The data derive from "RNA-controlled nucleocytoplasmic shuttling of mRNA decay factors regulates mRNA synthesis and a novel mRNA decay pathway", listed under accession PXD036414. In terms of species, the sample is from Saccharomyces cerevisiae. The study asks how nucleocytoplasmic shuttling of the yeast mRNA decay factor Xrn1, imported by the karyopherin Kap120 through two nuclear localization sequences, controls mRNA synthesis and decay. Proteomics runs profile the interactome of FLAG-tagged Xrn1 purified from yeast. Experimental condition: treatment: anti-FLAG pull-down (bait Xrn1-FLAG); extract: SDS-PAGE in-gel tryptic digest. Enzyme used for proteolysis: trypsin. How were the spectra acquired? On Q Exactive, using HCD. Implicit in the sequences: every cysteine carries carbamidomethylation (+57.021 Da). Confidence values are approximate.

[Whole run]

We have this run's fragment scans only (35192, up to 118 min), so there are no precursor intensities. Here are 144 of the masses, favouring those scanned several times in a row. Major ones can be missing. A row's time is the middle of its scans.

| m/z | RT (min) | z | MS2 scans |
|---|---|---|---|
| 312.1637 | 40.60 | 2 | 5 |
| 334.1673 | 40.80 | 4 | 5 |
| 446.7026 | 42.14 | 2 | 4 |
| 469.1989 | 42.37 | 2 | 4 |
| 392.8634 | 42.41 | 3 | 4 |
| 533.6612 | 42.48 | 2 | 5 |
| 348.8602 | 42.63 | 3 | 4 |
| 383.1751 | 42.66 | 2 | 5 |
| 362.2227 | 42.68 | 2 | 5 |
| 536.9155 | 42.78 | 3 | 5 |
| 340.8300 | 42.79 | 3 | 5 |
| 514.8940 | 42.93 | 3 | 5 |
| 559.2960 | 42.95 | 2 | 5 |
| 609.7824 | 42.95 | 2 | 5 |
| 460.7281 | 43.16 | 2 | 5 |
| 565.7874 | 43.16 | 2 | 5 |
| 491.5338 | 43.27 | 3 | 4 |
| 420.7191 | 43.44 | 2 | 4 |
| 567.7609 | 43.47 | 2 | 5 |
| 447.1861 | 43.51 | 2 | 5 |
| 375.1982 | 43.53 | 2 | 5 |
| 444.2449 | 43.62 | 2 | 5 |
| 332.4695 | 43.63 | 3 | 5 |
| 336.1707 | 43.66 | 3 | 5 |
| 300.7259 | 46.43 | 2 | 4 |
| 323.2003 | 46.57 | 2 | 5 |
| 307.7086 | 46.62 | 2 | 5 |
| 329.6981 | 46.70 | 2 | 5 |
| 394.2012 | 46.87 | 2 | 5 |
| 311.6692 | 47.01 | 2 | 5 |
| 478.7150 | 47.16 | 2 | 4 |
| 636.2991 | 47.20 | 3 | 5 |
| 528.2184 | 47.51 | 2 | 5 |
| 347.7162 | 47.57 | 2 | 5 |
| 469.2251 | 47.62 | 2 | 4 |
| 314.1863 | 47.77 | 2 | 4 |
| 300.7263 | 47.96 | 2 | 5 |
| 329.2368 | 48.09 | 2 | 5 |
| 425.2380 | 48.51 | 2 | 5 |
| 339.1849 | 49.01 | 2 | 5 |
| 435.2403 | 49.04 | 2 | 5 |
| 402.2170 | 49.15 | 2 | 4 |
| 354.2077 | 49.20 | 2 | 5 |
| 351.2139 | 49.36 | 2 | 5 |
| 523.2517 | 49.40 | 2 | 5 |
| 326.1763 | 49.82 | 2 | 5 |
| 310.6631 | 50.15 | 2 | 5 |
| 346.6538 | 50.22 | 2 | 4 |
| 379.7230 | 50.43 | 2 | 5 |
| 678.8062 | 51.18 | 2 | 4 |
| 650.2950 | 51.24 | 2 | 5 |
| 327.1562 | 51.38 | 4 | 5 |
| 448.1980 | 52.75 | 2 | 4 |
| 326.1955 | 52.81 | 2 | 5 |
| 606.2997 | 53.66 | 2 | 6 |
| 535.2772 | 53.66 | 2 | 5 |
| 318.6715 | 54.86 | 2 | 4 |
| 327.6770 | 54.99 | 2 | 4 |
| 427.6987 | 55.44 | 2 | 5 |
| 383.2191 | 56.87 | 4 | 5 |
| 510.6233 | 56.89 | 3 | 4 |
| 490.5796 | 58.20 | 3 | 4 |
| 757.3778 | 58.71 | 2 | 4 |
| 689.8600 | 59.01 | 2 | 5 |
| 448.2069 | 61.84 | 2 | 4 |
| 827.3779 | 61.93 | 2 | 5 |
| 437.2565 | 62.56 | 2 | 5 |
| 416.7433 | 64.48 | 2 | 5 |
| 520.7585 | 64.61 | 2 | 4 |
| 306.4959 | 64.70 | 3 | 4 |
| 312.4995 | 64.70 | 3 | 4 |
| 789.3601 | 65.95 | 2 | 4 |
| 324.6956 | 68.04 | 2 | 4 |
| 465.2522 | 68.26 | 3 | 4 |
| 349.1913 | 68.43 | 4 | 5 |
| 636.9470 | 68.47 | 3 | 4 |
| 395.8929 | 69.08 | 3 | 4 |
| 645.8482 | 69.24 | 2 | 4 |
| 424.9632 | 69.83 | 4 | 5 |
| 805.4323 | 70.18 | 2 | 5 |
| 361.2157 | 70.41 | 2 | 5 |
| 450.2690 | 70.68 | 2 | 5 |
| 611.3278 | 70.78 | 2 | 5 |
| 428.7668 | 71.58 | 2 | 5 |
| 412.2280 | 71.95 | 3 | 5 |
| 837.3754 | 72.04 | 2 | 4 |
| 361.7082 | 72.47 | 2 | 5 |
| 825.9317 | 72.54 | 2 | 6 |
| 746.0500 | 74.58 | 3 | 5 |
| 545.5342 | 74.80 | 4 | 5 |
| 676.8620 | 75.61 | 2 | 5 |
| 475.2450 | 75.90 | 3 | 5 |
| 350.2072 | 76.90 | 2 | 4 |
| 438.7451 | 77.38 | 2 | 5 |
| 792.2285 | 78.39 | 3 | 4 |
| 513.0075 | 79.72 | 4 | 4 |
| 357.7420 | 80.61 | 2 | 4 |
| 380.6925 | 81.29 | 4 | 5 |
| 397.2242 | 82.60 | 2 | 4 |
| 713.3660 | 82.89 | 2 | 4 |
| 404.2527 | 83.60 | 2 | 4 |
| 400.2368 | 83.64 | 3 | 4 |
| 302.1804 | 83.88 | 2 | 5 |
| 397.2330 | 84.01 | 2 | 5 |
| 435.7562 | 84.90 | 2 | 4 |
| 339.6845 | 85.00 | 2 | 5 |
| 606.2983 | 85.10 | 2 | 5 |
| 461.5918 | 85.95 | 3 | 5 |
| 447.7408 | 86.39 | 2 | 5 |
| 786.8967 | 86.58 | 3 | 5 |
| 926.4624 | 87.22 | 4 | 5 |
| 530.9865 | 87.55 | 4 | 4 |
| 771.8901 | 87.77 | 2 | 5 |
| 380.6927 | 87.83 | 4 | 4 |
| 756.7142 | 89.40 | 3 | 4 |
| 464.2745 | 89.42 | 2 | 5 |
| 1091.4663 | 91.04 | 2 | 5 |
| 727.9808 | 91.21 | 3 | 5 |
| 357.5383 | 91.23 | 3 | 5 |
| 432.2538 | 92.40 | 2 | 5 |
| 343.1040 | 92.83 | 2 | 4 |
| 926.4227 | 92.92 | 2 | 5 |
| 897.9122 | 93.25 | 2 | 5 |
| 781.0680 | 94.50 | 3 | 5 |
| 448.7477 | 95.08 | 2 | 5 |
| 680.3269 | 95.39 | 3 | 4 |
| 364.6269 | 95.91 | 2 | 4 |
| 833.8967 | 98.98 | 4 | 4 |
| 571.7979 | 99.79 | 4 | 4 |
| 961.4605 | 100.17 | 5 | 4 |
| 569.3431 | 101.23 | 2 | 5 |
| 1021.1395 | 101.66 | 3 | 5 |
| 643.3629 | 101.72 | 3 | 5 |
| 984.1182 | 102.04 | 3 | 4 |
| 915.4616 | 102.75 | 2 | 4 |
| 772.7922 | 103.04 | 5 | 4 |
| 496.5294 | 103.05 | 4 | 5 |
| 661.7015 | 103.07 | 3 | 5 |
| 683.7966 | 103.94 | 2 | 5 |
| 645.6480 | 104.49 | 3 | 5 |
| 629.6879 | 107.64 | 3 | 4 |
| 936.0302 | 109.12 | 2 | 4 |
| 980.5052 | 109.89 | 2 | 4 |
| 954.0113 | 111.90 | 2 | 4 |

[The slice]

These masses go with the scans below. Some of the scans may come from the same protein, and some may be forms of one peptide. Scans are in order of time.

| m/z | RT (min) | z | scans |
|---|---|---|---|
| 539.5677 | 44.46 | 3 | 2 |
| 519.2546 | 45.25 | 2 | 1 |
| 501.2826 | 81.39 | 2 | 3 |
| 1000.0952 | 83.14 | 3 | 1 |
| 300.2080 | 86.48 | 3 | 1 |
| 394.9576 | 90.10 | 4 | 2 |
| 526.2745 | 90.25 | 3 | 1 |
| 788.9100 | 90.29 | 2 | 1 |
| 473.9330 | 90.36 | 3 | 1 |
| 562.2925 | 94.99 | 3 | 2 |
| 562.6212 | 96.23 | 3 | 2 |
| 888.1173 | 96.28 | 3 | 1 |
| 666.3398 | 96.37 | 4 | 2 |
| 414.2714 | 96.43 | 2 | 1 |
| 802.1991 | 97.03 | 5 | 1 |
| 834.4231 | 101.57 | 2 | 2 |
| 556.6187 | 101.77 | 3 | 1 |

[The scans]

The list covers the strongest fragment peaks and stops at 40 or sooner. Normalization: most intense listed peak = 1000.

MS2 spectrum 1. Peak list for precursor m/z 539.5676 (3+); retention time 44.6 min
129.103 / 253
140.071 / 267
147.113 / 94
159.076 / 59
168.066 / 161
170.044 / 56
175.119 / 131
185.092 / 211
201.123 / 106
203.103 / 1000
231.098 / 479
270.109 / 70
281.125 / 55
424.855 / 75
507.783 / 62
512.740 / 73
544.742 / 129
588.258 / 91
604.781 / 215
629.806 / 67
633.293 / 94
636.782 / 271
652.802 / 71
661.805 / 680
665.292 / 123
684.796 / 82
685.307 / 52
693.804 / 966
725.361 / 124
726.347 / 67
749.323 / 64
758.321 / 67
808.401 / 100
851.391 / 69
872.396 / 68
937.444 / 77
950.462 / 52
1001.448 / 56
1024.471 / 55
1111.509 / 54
Peak annotations: 175.119 [y(1) +R], 725.361 [y(6)], 872.396 [y(7) +M(+15.99)], 1001.448 [y(8) +E], 544.742 [y(9)++ +S], 588.258 [y(10)++ +S], 636.782 [y(11)++ +P], 665.292 [y(12)++ +G], 693.804 [y(13)++ +G], 758.321 [y(14)++ +E], 231.098 [b(2) +TE], 808.401 [y(7)-CH4SO], 937.444 [y(8)-CH4SO], 1024.471 [y(9)-CH4SO], 512.740 [y(9)-CH4SO++], 1111.509 [y(10)-CH4SO], 604.781 [y(11)-CH4SO++], 633.293 [y(12)-CH4SO++], 661.805 [y(13)-CH4SO++], 684.796 [y(13)-H2O++], 749.323 [y(14)-H2O++], 270.109 [b(3)-H2O], 203.103 [a(2)], 185.092 [internal PS]
Peptide call: TEGGPSSEM(+15.99)STSM(+15.99)KR
Certainty: firm, 99%

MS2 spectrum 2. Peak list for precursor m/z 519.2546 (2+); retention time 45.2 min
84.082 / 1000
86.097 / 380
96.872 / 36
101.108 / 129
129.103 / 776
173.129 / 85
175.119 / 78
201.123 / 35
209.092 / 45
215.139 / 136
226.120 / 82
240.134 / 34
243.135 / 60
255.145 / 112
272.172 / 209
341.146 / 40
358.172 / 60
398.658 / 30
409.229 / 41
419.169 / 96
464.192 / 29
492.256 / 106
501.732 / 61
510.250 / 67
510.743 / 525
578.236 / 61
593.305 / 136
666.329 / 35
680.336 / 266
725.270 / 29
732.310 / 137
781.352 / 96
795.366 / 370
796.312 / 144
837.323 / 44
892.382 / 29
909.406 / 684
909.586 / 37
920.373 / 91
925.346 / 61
Peak annotations: 175.119 [y(1) +R], 272.172 [y(2) +P], 492.256 [y(4) +GY], 593.305 [y(5) +T], 680.336 [y(6) +S], 795.366 [y(7) +D], 909.406 [y(8) +N], 358.172 [b(3) +KND], 255.145 [y(2)-NH3], 892.382 [y(8)-NH3], 226.120 [b(2)-NH3], 341.146 [b(3)-NH3], 101.108 [a(1)], 510.250 [precursor-H2O++], 510.743 [precursor-NH3++], 84.082 [Imm-K-NH3]
Peptide call: KNDSTGYPR
Certainty: firm, 99%

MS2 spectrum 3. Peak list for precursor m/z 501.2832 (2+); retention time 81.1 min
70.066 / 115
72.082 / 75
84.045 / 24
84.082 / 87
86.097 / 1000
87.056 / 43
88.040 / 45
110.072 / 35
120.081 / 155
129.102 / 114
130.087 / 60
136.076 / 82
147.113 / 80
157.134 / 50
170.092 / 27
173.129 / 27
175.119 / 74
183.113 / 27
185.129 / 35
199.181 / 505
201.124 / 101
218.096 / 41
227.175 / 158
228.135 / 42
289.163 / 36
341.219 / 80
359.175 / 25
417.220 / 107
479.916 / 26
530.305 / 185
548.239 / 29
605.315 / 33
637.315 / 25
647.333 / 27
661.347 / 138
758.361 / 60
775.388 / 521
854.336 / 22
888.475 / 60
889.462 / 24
Peak annotations: 175.119 [y(1) +R], 289.163 [y(2) +N], 417.220 [y(3) +Q], 530.305 [y(4) +L], 661.347 [y(5) +M], 775.388 [y(6) +N], 888.475 [y(7) +L], 227.175 [b(2) +LL], 341.219 [b(3) +N], 758.361 [y(6)-NH3], 199.181 [a(2)], 228.135 [internal LN], 359.175 [internal LNM], 84.045 [Imm-Q-NH3], 86.097 [Imm-L/I], 87.056 [Imm-N]
Peptide call: LLNMLQNR
Certainty: firm, 99%

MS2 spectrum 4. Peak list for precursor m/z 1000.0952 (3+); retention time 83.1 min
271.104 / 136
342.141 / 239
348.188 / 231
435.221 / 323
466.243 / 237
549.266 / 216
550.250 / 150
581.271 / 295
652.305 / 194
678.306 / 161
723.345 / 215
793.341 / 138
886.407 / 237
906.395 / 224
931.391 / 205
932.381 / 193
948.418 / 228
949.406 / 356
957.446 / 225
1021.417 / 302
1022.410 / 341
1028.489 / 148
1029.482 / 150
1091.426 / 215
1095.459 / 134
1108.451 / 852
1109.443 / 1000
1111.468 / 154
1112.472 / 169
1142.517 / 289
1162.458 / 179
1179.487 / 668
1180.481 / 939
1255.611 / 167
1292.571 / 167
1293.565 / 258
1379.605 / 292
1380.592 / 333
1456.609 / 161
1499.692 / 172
Peak annotations: 348.188 [y(3) +SNK], 435.221 [y(4) +S], 549.266 [y(5) +N], 678.306 [y(6) +E], 906.395 [y(8) +NN], 1021.417 [y(9) +D], 1108.451 [y(10) +S], 1179.487 [y(11) +A], 1292.571 [y(12) +L], 1379.605 [y(13) +S], 949.406 [b(9)], 1112.472 [b(10) +Y], 1456.609 [b(14)], 1091.426 [y(10)-NH3], 1162.458 [y(11)-NH3], 271.104 [b(3)-H2O], 342.141 [b(4)-H2O], 931.391 [b(9)-H2O], 932.381 [b(9)-NH3], 1180.481 [y(11) 13C], 1293.565 [y(12) 13C]
Peptide call: NSSAFNN(+0.98)NVYATDGYSLASDNNENSSNK
Certainty: speculative, 25%
Lower-ranked matches: NSSAFN(+0.98)NNVYATDGYSLASDNNENSSNK (speculative, 25%); NSSAFNNN(+0.98)VYATDGYSLASDNNENSSNK (speculative, 20%); NSSAFNNNVYATDGYSLASDNNENSSNK selected as M+1 (speculative, 15%); something unlisted (speculative, 15%)

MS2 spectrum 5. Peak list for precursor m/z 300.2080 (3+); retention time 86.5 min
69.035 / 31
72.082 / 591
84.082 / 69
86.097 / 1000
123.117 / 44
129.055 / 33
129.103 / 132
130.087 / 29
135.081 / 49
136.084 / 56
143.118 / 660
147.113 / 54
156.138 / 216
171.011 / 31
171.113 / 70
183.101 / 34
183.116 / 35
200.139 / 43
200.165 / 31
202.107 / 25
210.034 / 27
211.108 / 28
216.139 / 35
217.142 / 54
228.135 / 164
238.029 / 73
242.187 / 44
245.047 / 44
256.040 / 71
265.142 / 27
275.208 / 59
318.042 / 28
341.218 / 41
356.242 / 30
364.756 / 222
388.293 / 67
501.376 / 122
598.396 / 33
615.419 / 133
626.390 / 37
Peak annotations: 147.113 [y(1) +K], 275.208 [y(2) +K], 388.293 [y(3) +L], 501.376 [y(4) +I], 615.419 [y(5) +N], 364.756 [y(6)++ +L], 171.113 [b(2) +GL], 129.103 [y(1)-H2O], 130.087 [y(1)-NH3], 598.396 [y(5)-NH3], 356.242 [y(6)-NH3++], 143.118 [a(2)], 200.139 [internal LN-CO], 228.135 [internal LN], 242.187 [internal LK], 341.218 [internal LLN], 84.082 [Imm-K-NH3], 86.097 [Imm-L/I]
Peptide call: GLLNILKK
Certainty: firm, 99%

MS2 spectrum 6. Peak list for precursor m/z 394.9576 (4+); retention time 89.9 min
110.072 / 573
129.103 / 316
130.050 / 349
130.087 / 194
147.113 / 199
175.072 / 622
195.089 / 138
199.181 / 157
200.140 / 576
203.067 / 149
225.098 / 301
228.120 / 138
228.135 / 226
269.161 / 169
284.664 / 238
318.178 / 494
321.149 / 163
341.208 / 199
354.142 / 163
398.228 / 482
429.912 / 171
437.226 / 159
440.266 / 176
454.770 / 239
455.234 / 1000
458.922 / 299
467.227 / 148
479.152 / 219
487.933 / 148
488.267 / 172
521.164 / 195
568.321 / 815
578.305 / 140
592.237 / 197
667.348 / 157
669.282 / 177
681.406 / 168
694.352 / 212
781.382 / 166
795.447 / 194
Peak annotations: 147.113 [y(1) +K], 318.178 [y(3) +GN], 455.234 [y(4) +H], 228.120 [y(4)++], 568.321 [y(5) +L], 284.664 [y(5)++], 681.406 [y(6) +I], 341.208 [y(6)++], 795.447 [y(7) +N], 398.228 [y(7)++], 454.770 [y(8)++ +L], 429.912 [y(11)+++ +HEL], 458.922 [y(12)+++ +S], 487.933 [y(13)+++ +S], 203.067 [b(2) +DS], 669.282 [b(6)], 129.103 [y(1)-H2O], 130.087 [y(1)-NH3], 437.226 [y(4)-H2O], 175.072 [a(2)], 195.089 [internal HG], 200.140 [internal LN-CO], 225.098 [internal SH], 228.135 [internal LN], 354.142 [internal SHE], 467.227 [internal SHEL], 110.072 [Imm-H], 488.267 [y(13)+++ 13C]
Peptide call: DSSHELLNILHGNK
Certainty: firm, 99%

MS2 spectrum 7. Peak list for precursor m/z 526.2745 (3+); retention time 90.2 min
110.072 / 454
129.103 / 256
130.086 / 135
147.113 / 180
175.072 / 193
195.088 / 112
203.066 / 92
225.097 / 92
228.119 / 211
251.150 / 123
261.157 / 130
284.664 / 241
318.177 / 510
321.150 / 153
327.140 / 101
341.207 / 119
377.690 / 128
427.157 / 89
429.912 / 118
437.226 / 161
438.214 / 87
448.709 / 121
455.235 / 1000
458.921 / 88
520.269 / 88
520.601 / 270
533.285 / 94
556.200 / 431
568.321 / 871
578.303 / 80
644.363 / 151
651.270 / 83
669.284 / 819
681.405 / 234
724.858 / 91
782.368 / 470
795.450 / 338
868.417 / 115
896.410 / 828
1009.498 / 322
The same neutral mass as scan 6, in a different charge state and at about the same time. Recurring here: scan 6's y(4)++, y(5), y(5)++, y(6), y(6)++, y(7), y(11)+++ and y(12)+++.
Peak annotations: 147.113 [y(1) +K], 261.157 [y(2) +N], 318.177 [y(3) +G], 455.235 [y(4) +H], 228.119 [y(4)++], 568.321 [y(5) +L], 284.664 [y(5)++], 681.405 [y(6) +I], 341.207 [y(6)++], 795.450 [y(7) +N], 644.363 [y(11)++], 429.912 [y(11)+++], 458.921 [y(12)+++ +S], 203.066 [b(2) +DS], 427.157 [b(4) +SH], 556.200 [b(5) +E], 669.284 [b(6) +L], 782.368 [b(7) +L], 896.410 [b(8) +N], 448.709 [b(8)++], 1009.498 [b(9) +I], 129.103 [y(1)-H2O], 130.086 [y(1)-NH3], 437.226 [y(4)-H2O], 438.214 [y(4)-NH3], 651.270 [b(6)-H2O], 175.072 [a(2)], 868.417 [a(8)], 520.269 [precursor-H2O+++], 520.601 [precursor-NH3+++], 195.088 [internal HG], 225.097 [internal SH], 251.150 [internal LH], 110.072 [Imm-H]
Peptide call: DSSHELLNILHGNK
Certainty: firm, 99%

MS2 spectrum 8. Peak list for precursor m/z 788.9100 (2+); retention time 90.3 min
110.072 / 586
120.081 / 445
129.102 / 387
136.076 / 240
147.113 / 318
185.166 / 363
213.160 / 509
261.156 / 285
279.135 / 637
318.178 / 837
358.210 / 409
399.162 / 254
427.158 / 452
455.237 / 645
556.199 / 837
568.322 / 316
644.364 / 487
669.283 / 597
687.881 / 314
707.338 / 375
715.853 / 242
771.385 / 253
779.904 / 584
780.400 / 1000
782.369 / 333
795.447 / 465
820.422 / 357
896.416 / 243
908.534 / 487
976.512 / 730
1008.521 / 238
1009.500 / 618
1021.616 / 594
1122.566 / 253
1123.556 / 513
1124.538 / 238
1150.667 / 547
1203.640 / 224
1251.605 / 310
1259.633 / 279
Same neutral mass as scan 7, in a different charge state and at about the same time. Recurring here: scan 7's b(9), y(1), y(2), y(3), y(4), y(5), y(7) and y(11)++.
Peak annotations: 147.113 [y(1) +K], 261.156 [y(2) +N], 318.178 [y(3) +G], 455.237 [y(4) +H], 568.322 [y(5) +L], 795.447 [y(7) +NI], 908.534 [y(8) +L], 1021.616 [y(9) +L], 1150.667 [y(10) +E], 644.364 [y(11)++ +H], 687.881 [y(12)++ +S], 427.158 [b(4)], 556.199 [b(5) +E], 669.283 [b(6) +L], 782.369 [b(7) +L], 896.416 [b(8) +N], 1009.500 [b(9) +I], 1259.633 [b(11) +LH], 715.853 [b(13)++ +GN], 129.102 [y(1)-H2O], 707.338 [b(13)-NH3++], 399.162 [a(4)], 779.904 [precursor-H2O++], 780.400 [precursor-NH3++], 110.072 [Imm-H]
Peptide call: DSSHELLNILHGNK
Certainty: firm, 99%

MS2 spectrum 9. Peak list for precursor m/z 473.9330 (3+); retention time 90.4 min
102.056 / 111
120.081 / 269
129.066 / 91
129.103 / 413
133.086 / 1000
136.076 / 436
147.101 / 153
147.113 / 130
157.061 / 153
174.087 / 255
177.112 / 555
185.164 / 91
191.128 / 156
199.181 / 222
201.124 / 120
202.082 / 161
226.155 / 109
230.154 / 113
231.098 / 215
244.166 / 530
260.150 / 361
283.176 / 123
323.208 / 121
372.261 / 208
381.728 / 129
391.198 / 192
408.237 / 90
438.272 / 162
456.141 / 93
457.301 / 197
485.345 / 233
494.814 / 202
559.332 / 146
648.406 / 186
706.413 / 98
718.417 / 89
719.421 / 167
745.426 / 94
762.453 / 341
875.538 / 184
Peak annotations: 147.113 [y(1) +K], 244.166 [y(2) +P], 372.261 [y(3) +K], 485.345 [y(4) +L], 648.406 [y(5) +Y], 762.453 [y(6) +N], 381.728 [y(6)++], 875.538 [y(7) +L], 438.272 [y(7)++], 494.814 [y(8)++ +L], 559.332 [y(9)++ +E], 202.082 [b(2) +NS], 129.103 [y(1)-H2O], 226.155 [y(2)-H2O], 745.426 [y(6)-NH3], 174.087 [a(2)], 391.198 [internal LNY], 102.056 [Imm-E], 136.076 [Imm-Y]
Peptide call: NSTELLNYLKPK
Certainty: firm, 99%

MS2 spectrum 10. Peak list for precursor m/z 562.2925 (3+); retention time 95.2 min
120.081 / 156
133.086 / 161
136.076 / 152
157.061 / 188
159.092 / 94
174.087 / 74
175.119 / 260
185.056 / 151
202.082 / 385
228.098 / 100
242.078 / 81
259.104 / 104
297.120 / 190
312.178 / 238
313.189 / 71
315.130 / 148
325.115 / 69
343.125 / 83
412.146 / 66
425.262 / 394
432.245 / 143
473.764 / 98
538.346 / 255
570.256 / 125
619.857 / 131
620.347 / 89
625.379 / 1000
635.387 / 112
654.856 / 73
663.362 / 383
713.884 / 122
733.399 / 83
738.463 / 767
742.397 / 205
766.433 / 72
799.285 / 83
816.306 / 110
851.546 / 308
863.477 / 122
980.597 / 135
Peak annotations: 175.119 [y(1) +R], 312.178 [y(2) +H], 425.262 [y(3) +L], 538.346 [y(4) +I], 625.379 [y(5) +S], 313.189 [y(5)++], 738.463 [y(6) +L], 851.546 [y(7) +L], 980.597 [y(8) +E], 663.362 [y(12)++], 713.884 [y(13)++ +T], 742.397 [y(14)++ +G], 202.082 [b(2) +SN], 259.104 [b(3) +G], 654.856 [y(12)-NH3++], 733.399 [y(14)-H2O++], 185.056 [b(2)-NH3], 242.078 [b(3)-NH3], 343.125 [b(4)-NH3], 816.306 [b(9)-H2O], 174.087 [a(2)]
Peptide call: SNGTSGSNELLSILHR
Certainty: firm, 99%

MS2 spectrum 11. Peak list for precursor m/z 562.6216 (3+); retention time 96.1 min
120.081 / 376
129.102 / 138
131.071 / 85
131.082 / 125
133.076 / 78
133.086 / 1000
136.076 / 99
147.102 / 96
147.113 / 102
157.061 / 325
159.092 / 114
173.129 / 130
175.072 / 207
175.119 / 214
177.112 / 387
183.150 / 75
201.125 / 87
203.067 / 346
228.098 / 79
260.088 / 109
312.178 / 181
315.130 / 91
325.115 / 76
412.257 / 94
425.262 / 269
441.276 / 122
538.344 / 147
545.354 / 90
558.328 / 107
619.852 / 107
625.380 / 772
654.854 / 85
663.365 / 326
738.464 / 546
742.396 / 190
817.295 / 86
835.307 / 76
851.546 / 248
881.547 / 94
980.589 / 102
Relative to scan 10, the neutral mass is about 0.99 Da heavier. Recurring here: scan 10's y(3), y(4), y(5), y(6), y(7), y(8), y(12)++ and y(14)++. Shifted by that mass: that scan's b(2) to 203.067, b(3) to 260.088.
Peak annotations: 175.119 [y(1) +R], 312.178 [y(2) +H], 425.262 [y(3) +L], 538.344 [y(4) +I], 625.380 [y(5) +S], 738.464 [y(6) +L], 851.546 [y(7) +L], 980.589 [y(8) +E], 619.852 [y(11)++ +GSN], 663.365 [y(12)++ +S], 742.396 [y(14)++ +GT], 203.067 [b(2) +SN(+0.98)], 260.088 [b(3) +G], 835.307 [b(9)], 654.854 [y(12)-NH3++], 817.295 [b(9)-H2O], 175.072 [a(2)], 173.129 [internal LS-CO], 201.125 [internal LS]
Peptide call: SN(+0.98)GTSGSNELLSILHR
Certainty: good, 95%

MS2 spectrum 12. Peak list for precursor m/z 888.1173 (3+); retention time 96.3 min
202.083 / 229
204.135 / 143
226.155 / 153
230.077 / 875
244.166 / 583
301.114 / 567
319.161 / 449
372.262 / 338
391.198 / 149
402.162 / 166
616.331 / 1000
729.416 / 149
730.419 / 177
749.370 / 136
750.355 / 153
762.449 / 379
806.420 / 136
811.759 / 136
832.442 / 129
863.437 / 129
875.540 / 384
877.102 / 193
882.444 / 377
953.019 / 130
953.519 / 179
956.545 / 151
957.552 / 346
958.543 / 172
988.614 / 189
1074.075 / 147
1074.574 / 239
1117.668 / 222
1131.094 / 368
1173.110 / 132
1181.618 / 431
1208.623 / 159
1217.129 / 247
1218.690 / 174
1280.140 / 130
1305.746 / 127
Compared with scan 9, the neutral mass is about 1242.55 Da heavier. Recurring here: that scan's y(2), y(3), y(6) and y(7).
Peak annotations: 244.166 [y(2) +PK], 372.262 [y(3) +K], 762.449 [y(6) +NYL], 875.540 [y(7) +L], 988.614 [y(8) +L], 1117.668 [y(9) +E], 1305.746 [y(11) +ST], 953.019 [y(16)++], 1074.075 [y(18)++ +NQ], 1131.094 [y(19)++ +N], 1181.618 [y(20)++ +T], 1217.129 [y(21)++ +A], 811.759 [y(21)+++], 230.077 [b(2) +ND], 301.114 [b(3) +A], 402.162 [b(4) +T], 226.155 [y(2)-H2O], 1173.110 [y(20)-NH3++], 1208.623 [y(21)-NH3++], 202.083 [a(2)], 882.444 [precursor-NH3+++], 391.198 [internal LNY], 953.519 [y(16)++ 13C], 1074.574 [y(18)++ 13C]
Peptide call: NDATNNQELDKNSTELLNYLKPK
Certainty: firm, 99%

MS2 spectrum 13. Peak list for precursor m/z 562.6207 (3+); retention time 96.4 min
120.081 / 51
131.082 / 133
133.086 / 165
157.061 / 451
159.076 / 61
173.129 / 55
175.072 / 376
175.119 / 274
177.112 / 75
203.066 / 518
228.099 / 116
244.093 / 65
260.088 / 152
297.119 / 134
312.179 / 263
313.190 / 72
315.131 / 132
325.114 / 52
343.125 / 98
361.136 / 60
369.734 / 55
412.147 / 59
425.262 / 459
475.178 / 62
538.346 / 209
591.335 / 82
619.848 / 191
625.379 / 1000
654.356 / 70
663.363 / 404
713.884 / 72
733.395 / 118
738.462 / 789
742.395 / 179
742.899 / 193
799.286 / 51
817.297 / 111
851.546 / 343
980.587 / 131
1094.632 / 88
Same precursor as scan 11 and at about the same time. The peaks in common include that scan's y(4), y(5), y(6), y(7), y(8), y(11)++, y(12)++ and y(14)++.
Peak annotations: 175.119 [y(1) +R], 312.179 [y(2) +H], 425.262 [y(3) +L], 538.346 [y(4) +I], 625.379 [y(5) +S], 313.190 [y(5)++], 738.462 [y(6) +L], 369.734 [y(6)++], 851.546 [y(7) +L], 980.587 [y(8) +E], 1094.632 [y(9) +N], 591.335 [y(10)++ +S], 619.848 [y(11)++ +G], 663.363 [y(12)++ +S], 713.884 [y(13)++ +T], 742.395 [y(14)++ +G], 203.066 [b(2) +SN(+0.98)], 260.088 [b(3) +G], 361.136 [b(4) +T], 654.356 [y(12)-H2O++], 733.395 [y(14)-H2O++], 343.125 [b(4)-H2O], 817.297 [b(9)-H2O], 175.072 [a(2)], 131.082 [internal GT-CO], 159.076 [internal GT], 244.093 [internal NE], 742.899 [y(14)++ 13C]
Peptide call: SN(+0.98)GTSGSNELLSILHR
Certainty: good, 95%

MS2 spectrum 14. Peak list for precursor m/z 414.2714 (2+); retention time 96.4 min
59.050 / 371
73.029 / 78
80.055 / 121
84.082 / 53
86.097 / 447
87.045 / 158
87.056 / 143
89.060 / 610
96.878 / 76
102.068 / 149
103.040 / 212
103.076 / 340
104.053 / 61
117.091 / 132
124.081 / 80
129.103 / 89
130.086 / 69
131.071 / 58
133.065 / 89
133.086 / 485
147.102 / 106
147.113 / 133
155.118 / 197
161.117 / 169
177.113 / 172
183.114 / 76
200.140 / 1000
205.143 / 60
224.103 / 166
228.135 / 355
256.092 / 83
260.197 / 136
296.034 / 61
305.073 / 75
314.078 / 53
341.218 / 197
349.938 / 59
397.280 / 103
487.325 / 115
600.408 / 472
Peak annotations: none
Peptide call: unassigned

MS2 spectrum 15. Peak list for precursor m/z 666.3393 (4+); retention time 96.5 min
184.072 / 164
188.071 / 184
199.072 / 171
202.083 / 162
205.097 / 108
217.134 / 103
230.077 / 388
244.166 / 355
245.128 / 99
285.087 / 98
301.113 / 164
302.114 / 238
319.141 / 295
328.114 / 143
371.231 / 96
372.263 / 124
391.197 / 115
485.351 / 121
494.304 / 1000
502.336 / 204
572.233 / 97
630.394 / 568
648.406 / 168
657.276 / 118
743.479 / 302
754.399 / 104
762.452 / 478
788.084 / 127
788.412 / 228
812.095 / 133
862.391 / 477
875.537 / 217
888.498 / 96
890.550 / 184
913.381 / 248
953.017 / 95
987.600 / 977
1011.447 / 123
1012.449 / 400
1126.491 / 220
The same neutral mass as scan 12, at another charge and at about the same time. Shared peaks include that scan's b(2), b(3), y(2), y(3), y(6), y(7) and y(16)++.
Peak annotations: 244.166 [y(2) +PK], 372.263 [y(3) +K], 485.351 [y(4) +L], 648.406 [y(5) +Y], 762.452 [y(6) +N], 875.537 [y(7) +L], 888.498 [y(15)++], 953.017 [y(16)++ +E], 754.399 [y(19)+++ +NNQ], 788.084 [y(20)+++ +T], 230.077 [b(2) +ND], 301.113 [b(3) +A], 202.083 [a(2)], 391.197 [internal LNY], 788.412 [y(20)+++ 13C]
Peptide call: NDATNNQELDKNSTELLNYLKPK
Certainty: firm, 99%

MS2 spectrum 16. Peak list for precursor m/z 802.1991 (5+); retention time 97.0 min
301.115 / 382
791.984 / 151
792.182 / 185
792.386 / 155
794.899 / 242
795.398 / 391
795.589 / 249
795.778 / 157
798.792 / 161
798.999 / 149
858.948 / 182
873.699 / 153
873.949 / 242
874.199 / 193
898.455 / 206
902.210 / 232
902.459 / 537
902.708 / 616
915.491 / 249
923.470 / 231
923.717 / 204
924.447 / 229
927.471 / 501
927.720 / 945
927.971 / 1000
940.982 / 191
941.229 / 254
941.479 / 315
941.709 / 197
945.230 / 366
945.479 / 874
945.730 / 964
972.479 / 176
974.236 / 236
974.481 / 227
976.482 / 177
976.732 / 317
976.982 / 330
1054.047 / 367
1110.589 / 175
Peak annotations: 924.447 [y(8)], 794.899 [y(14)++], 858.948 [y(15)++ +K], 915.491 [y(16)++ +L], 1054.047 [y(18)++ +NY], 1110.589 [y(19)++ +L], 301.115 [b(3) +NDA], 798.792 [precursor-NH3^5], 795.398 [y(14)++ 13C], 798.999 [precursor-NH3^5 13C]
Peptide call: NDATNNQELDKNSTELLNYLKPKPLNDGYENISNK
Certainty: tentative, 60%
Lower-ranked matches: something unlisted (tentative, 40%)

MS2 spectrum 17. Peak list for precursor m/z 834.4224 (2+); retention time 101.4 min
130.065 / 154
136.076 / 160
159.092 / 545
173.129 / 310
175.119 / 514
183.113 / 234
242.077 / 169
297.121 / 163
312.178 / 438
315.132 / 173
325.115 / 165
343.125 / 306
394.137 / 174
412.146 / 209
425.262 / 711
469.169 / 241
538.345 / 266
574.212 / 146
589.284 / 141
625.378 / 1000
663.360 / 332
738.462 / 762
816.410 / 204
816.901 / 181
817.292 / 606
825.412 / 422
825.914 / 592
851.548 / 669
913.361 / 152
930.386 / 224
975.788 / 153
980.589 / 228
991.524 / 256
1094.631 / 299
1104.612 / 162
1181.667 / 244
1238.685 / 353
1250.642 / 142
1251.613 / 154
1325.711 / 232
Against scan 10, this peptide measures about 17.03 Da lighter. Recurring here: scan 10's y(2), y(3), y(4), y(5), y(6), y(7), y(8) and y(12)++. Moved by the same mass: scan 10's b(3) to 242.077.
Peak annotations: 175.119 [y(1) +R], 312.178 [y(2) +H], 425.262 [y(3) +L], 538.345 [y(4) +I], 625.378 [y(5) +S], 738.462 [y(6) +L], 851.548 [y(7) +L], 980.589 [y(8) +E], 1094.631 [y(9) +N], 1181.667 [y(10) +S], 1238.685 [y(11) +G], 1325.711 [y(12) +S], 663.360 [y(12)++], 242.077 [b(3) +SN(-17.03)G], 343.125 [b(4) +T], 574.212 [b(7) +SGS], 817.292 [b(9) +NE], 930.386 [b(10) +L], 325.115 [b(4)-H2O], 412.146 [b(5)-H2O], 469.169 [b(6)-H2O], 913.361 [b(10)-NH3], 315.132 [a(4)], 825.412 [precursor-H2O++], 825.914 [precursor-NH3++]
Peptide call: SN(-17.03)GTSGSNELLSILHR
Certainty: fair, 70%
Lower-ranked matches: something unlisted (speculative, 30%)

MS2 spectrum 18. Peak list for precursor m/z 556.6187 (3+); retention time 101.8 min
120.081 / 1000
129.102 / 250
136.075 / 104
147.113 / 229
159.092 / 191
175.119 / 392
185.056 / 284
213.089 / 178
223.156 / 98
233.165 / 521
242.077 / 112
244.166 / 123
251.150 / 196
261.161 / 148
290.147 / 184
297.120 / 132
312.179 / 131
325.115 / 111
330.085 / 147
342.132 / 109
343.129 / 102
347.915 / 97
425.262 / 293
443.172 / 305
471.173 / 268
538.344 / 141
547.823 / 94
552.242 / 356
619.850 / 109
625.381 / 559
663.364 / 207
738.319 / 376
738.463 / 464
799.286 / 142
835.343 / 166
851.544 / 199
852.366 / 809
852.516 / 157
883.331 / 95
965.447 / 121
Relative to scan 10, the neutral mass is about 17.02 Da lighter. The peaks in common include scan 10's y(1), y(2), y(3), y(4), y(5), y(6), y(7) and y(12)++. Shifted by that mass: that scan's b(2) to 185.056, b(3) to 242.077.
Peak annotations: 175.119 [y(1) +R], 312.179 [y(2) +H], 425.262 [y(3) +L], 538.344 [y(4) +I], 625.381 [y(5) +S], 738.463 [y(6) +L], 851.544 [y(7) +L], 547.823 [y(9)++ +NE], 619.850 [y(11)++ +GS], 663.364 [y(12)++ +S], 185.056 [b(2) +SN(-17.03)], 242.077 [b(3) +G], 343.129 [b(4) +T], 261.161 [y(4)-NH3++], 325.115 [b(4)-H2O], 799.286 [b(9)-H2O]
Peptide call: SN(-17.03)GTSGSNELLSILHR
Certainty: fair, 70%
Lower-ranked matches: something unlisted (speculative, 30%)

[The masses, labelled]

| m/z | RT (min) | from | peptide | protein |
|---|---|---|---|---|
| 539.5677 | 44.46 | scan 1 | TEGGPSSEM(+15.99)STSM(+15.99)KR | DCP2 |
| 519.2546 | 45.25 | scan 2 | KNDSTGYPR | DCP2 |
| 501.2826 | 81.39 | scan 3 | LLNMLQNR | DCP2 |
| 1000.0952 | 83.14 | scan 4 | NSSAFNN(+0.98)NVYATDGYSLASDNNENSSNK (modification uncertain) | DCP2 |
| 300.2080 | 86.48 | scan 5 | GLLNILKK | DCP2 |
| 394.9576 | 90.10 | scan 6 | DSSHELLNILHGNK | DCP2 |
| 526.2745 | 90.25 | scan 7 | DSSHELLNILHGNK | DCP2 |
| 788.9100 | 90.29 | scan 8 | DSSHELLNILHGNK | DCP2 |
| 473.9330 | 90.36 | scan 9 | NSTELLNYLKPK | DCP2 |
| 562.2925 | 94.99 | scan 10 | SNGTSGSNELLSILHR | DCP2 |
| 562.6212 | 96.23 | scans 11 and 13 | SN(+0.98)GTSGSNELLSILHR | DCP2 |
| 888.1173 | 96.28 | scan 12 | NDATNNQELDKNSTELLNYLKPK | DCP2 |
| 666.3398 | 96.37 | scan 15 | NDATNNQELDKNSTELLNYLKPK | DCP2 |
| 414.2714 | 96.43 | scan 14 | no label | - |
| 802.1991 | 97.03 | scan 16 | NDATNNQELDKNSTELLNYLKPKPLNDGYENISNK (uncertain) | DCP2, if the peptide is right |
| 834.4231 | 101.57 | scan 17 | SN(-17.03)GTSGSNELLSILHR (uncertain) | DCP2, if the peptide is right |
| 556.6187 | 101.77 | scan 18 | SN(-17.03)GTSGSNELLSILHR (uncertain) | DCP2, if the peptide is right |

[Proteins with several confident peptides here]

- Scans 1, 2, 3, 4, 5, 6, 7, 8, 9, 10, 11, 12, 13 and 15: 9 peptides of m7GpppN-mRNA hydrolase (DCP2, P53550). These scans cover residues 826-879, 892-941 and 954-969 of its 970 residues. Scans 16, 17 and 18 may belong here too.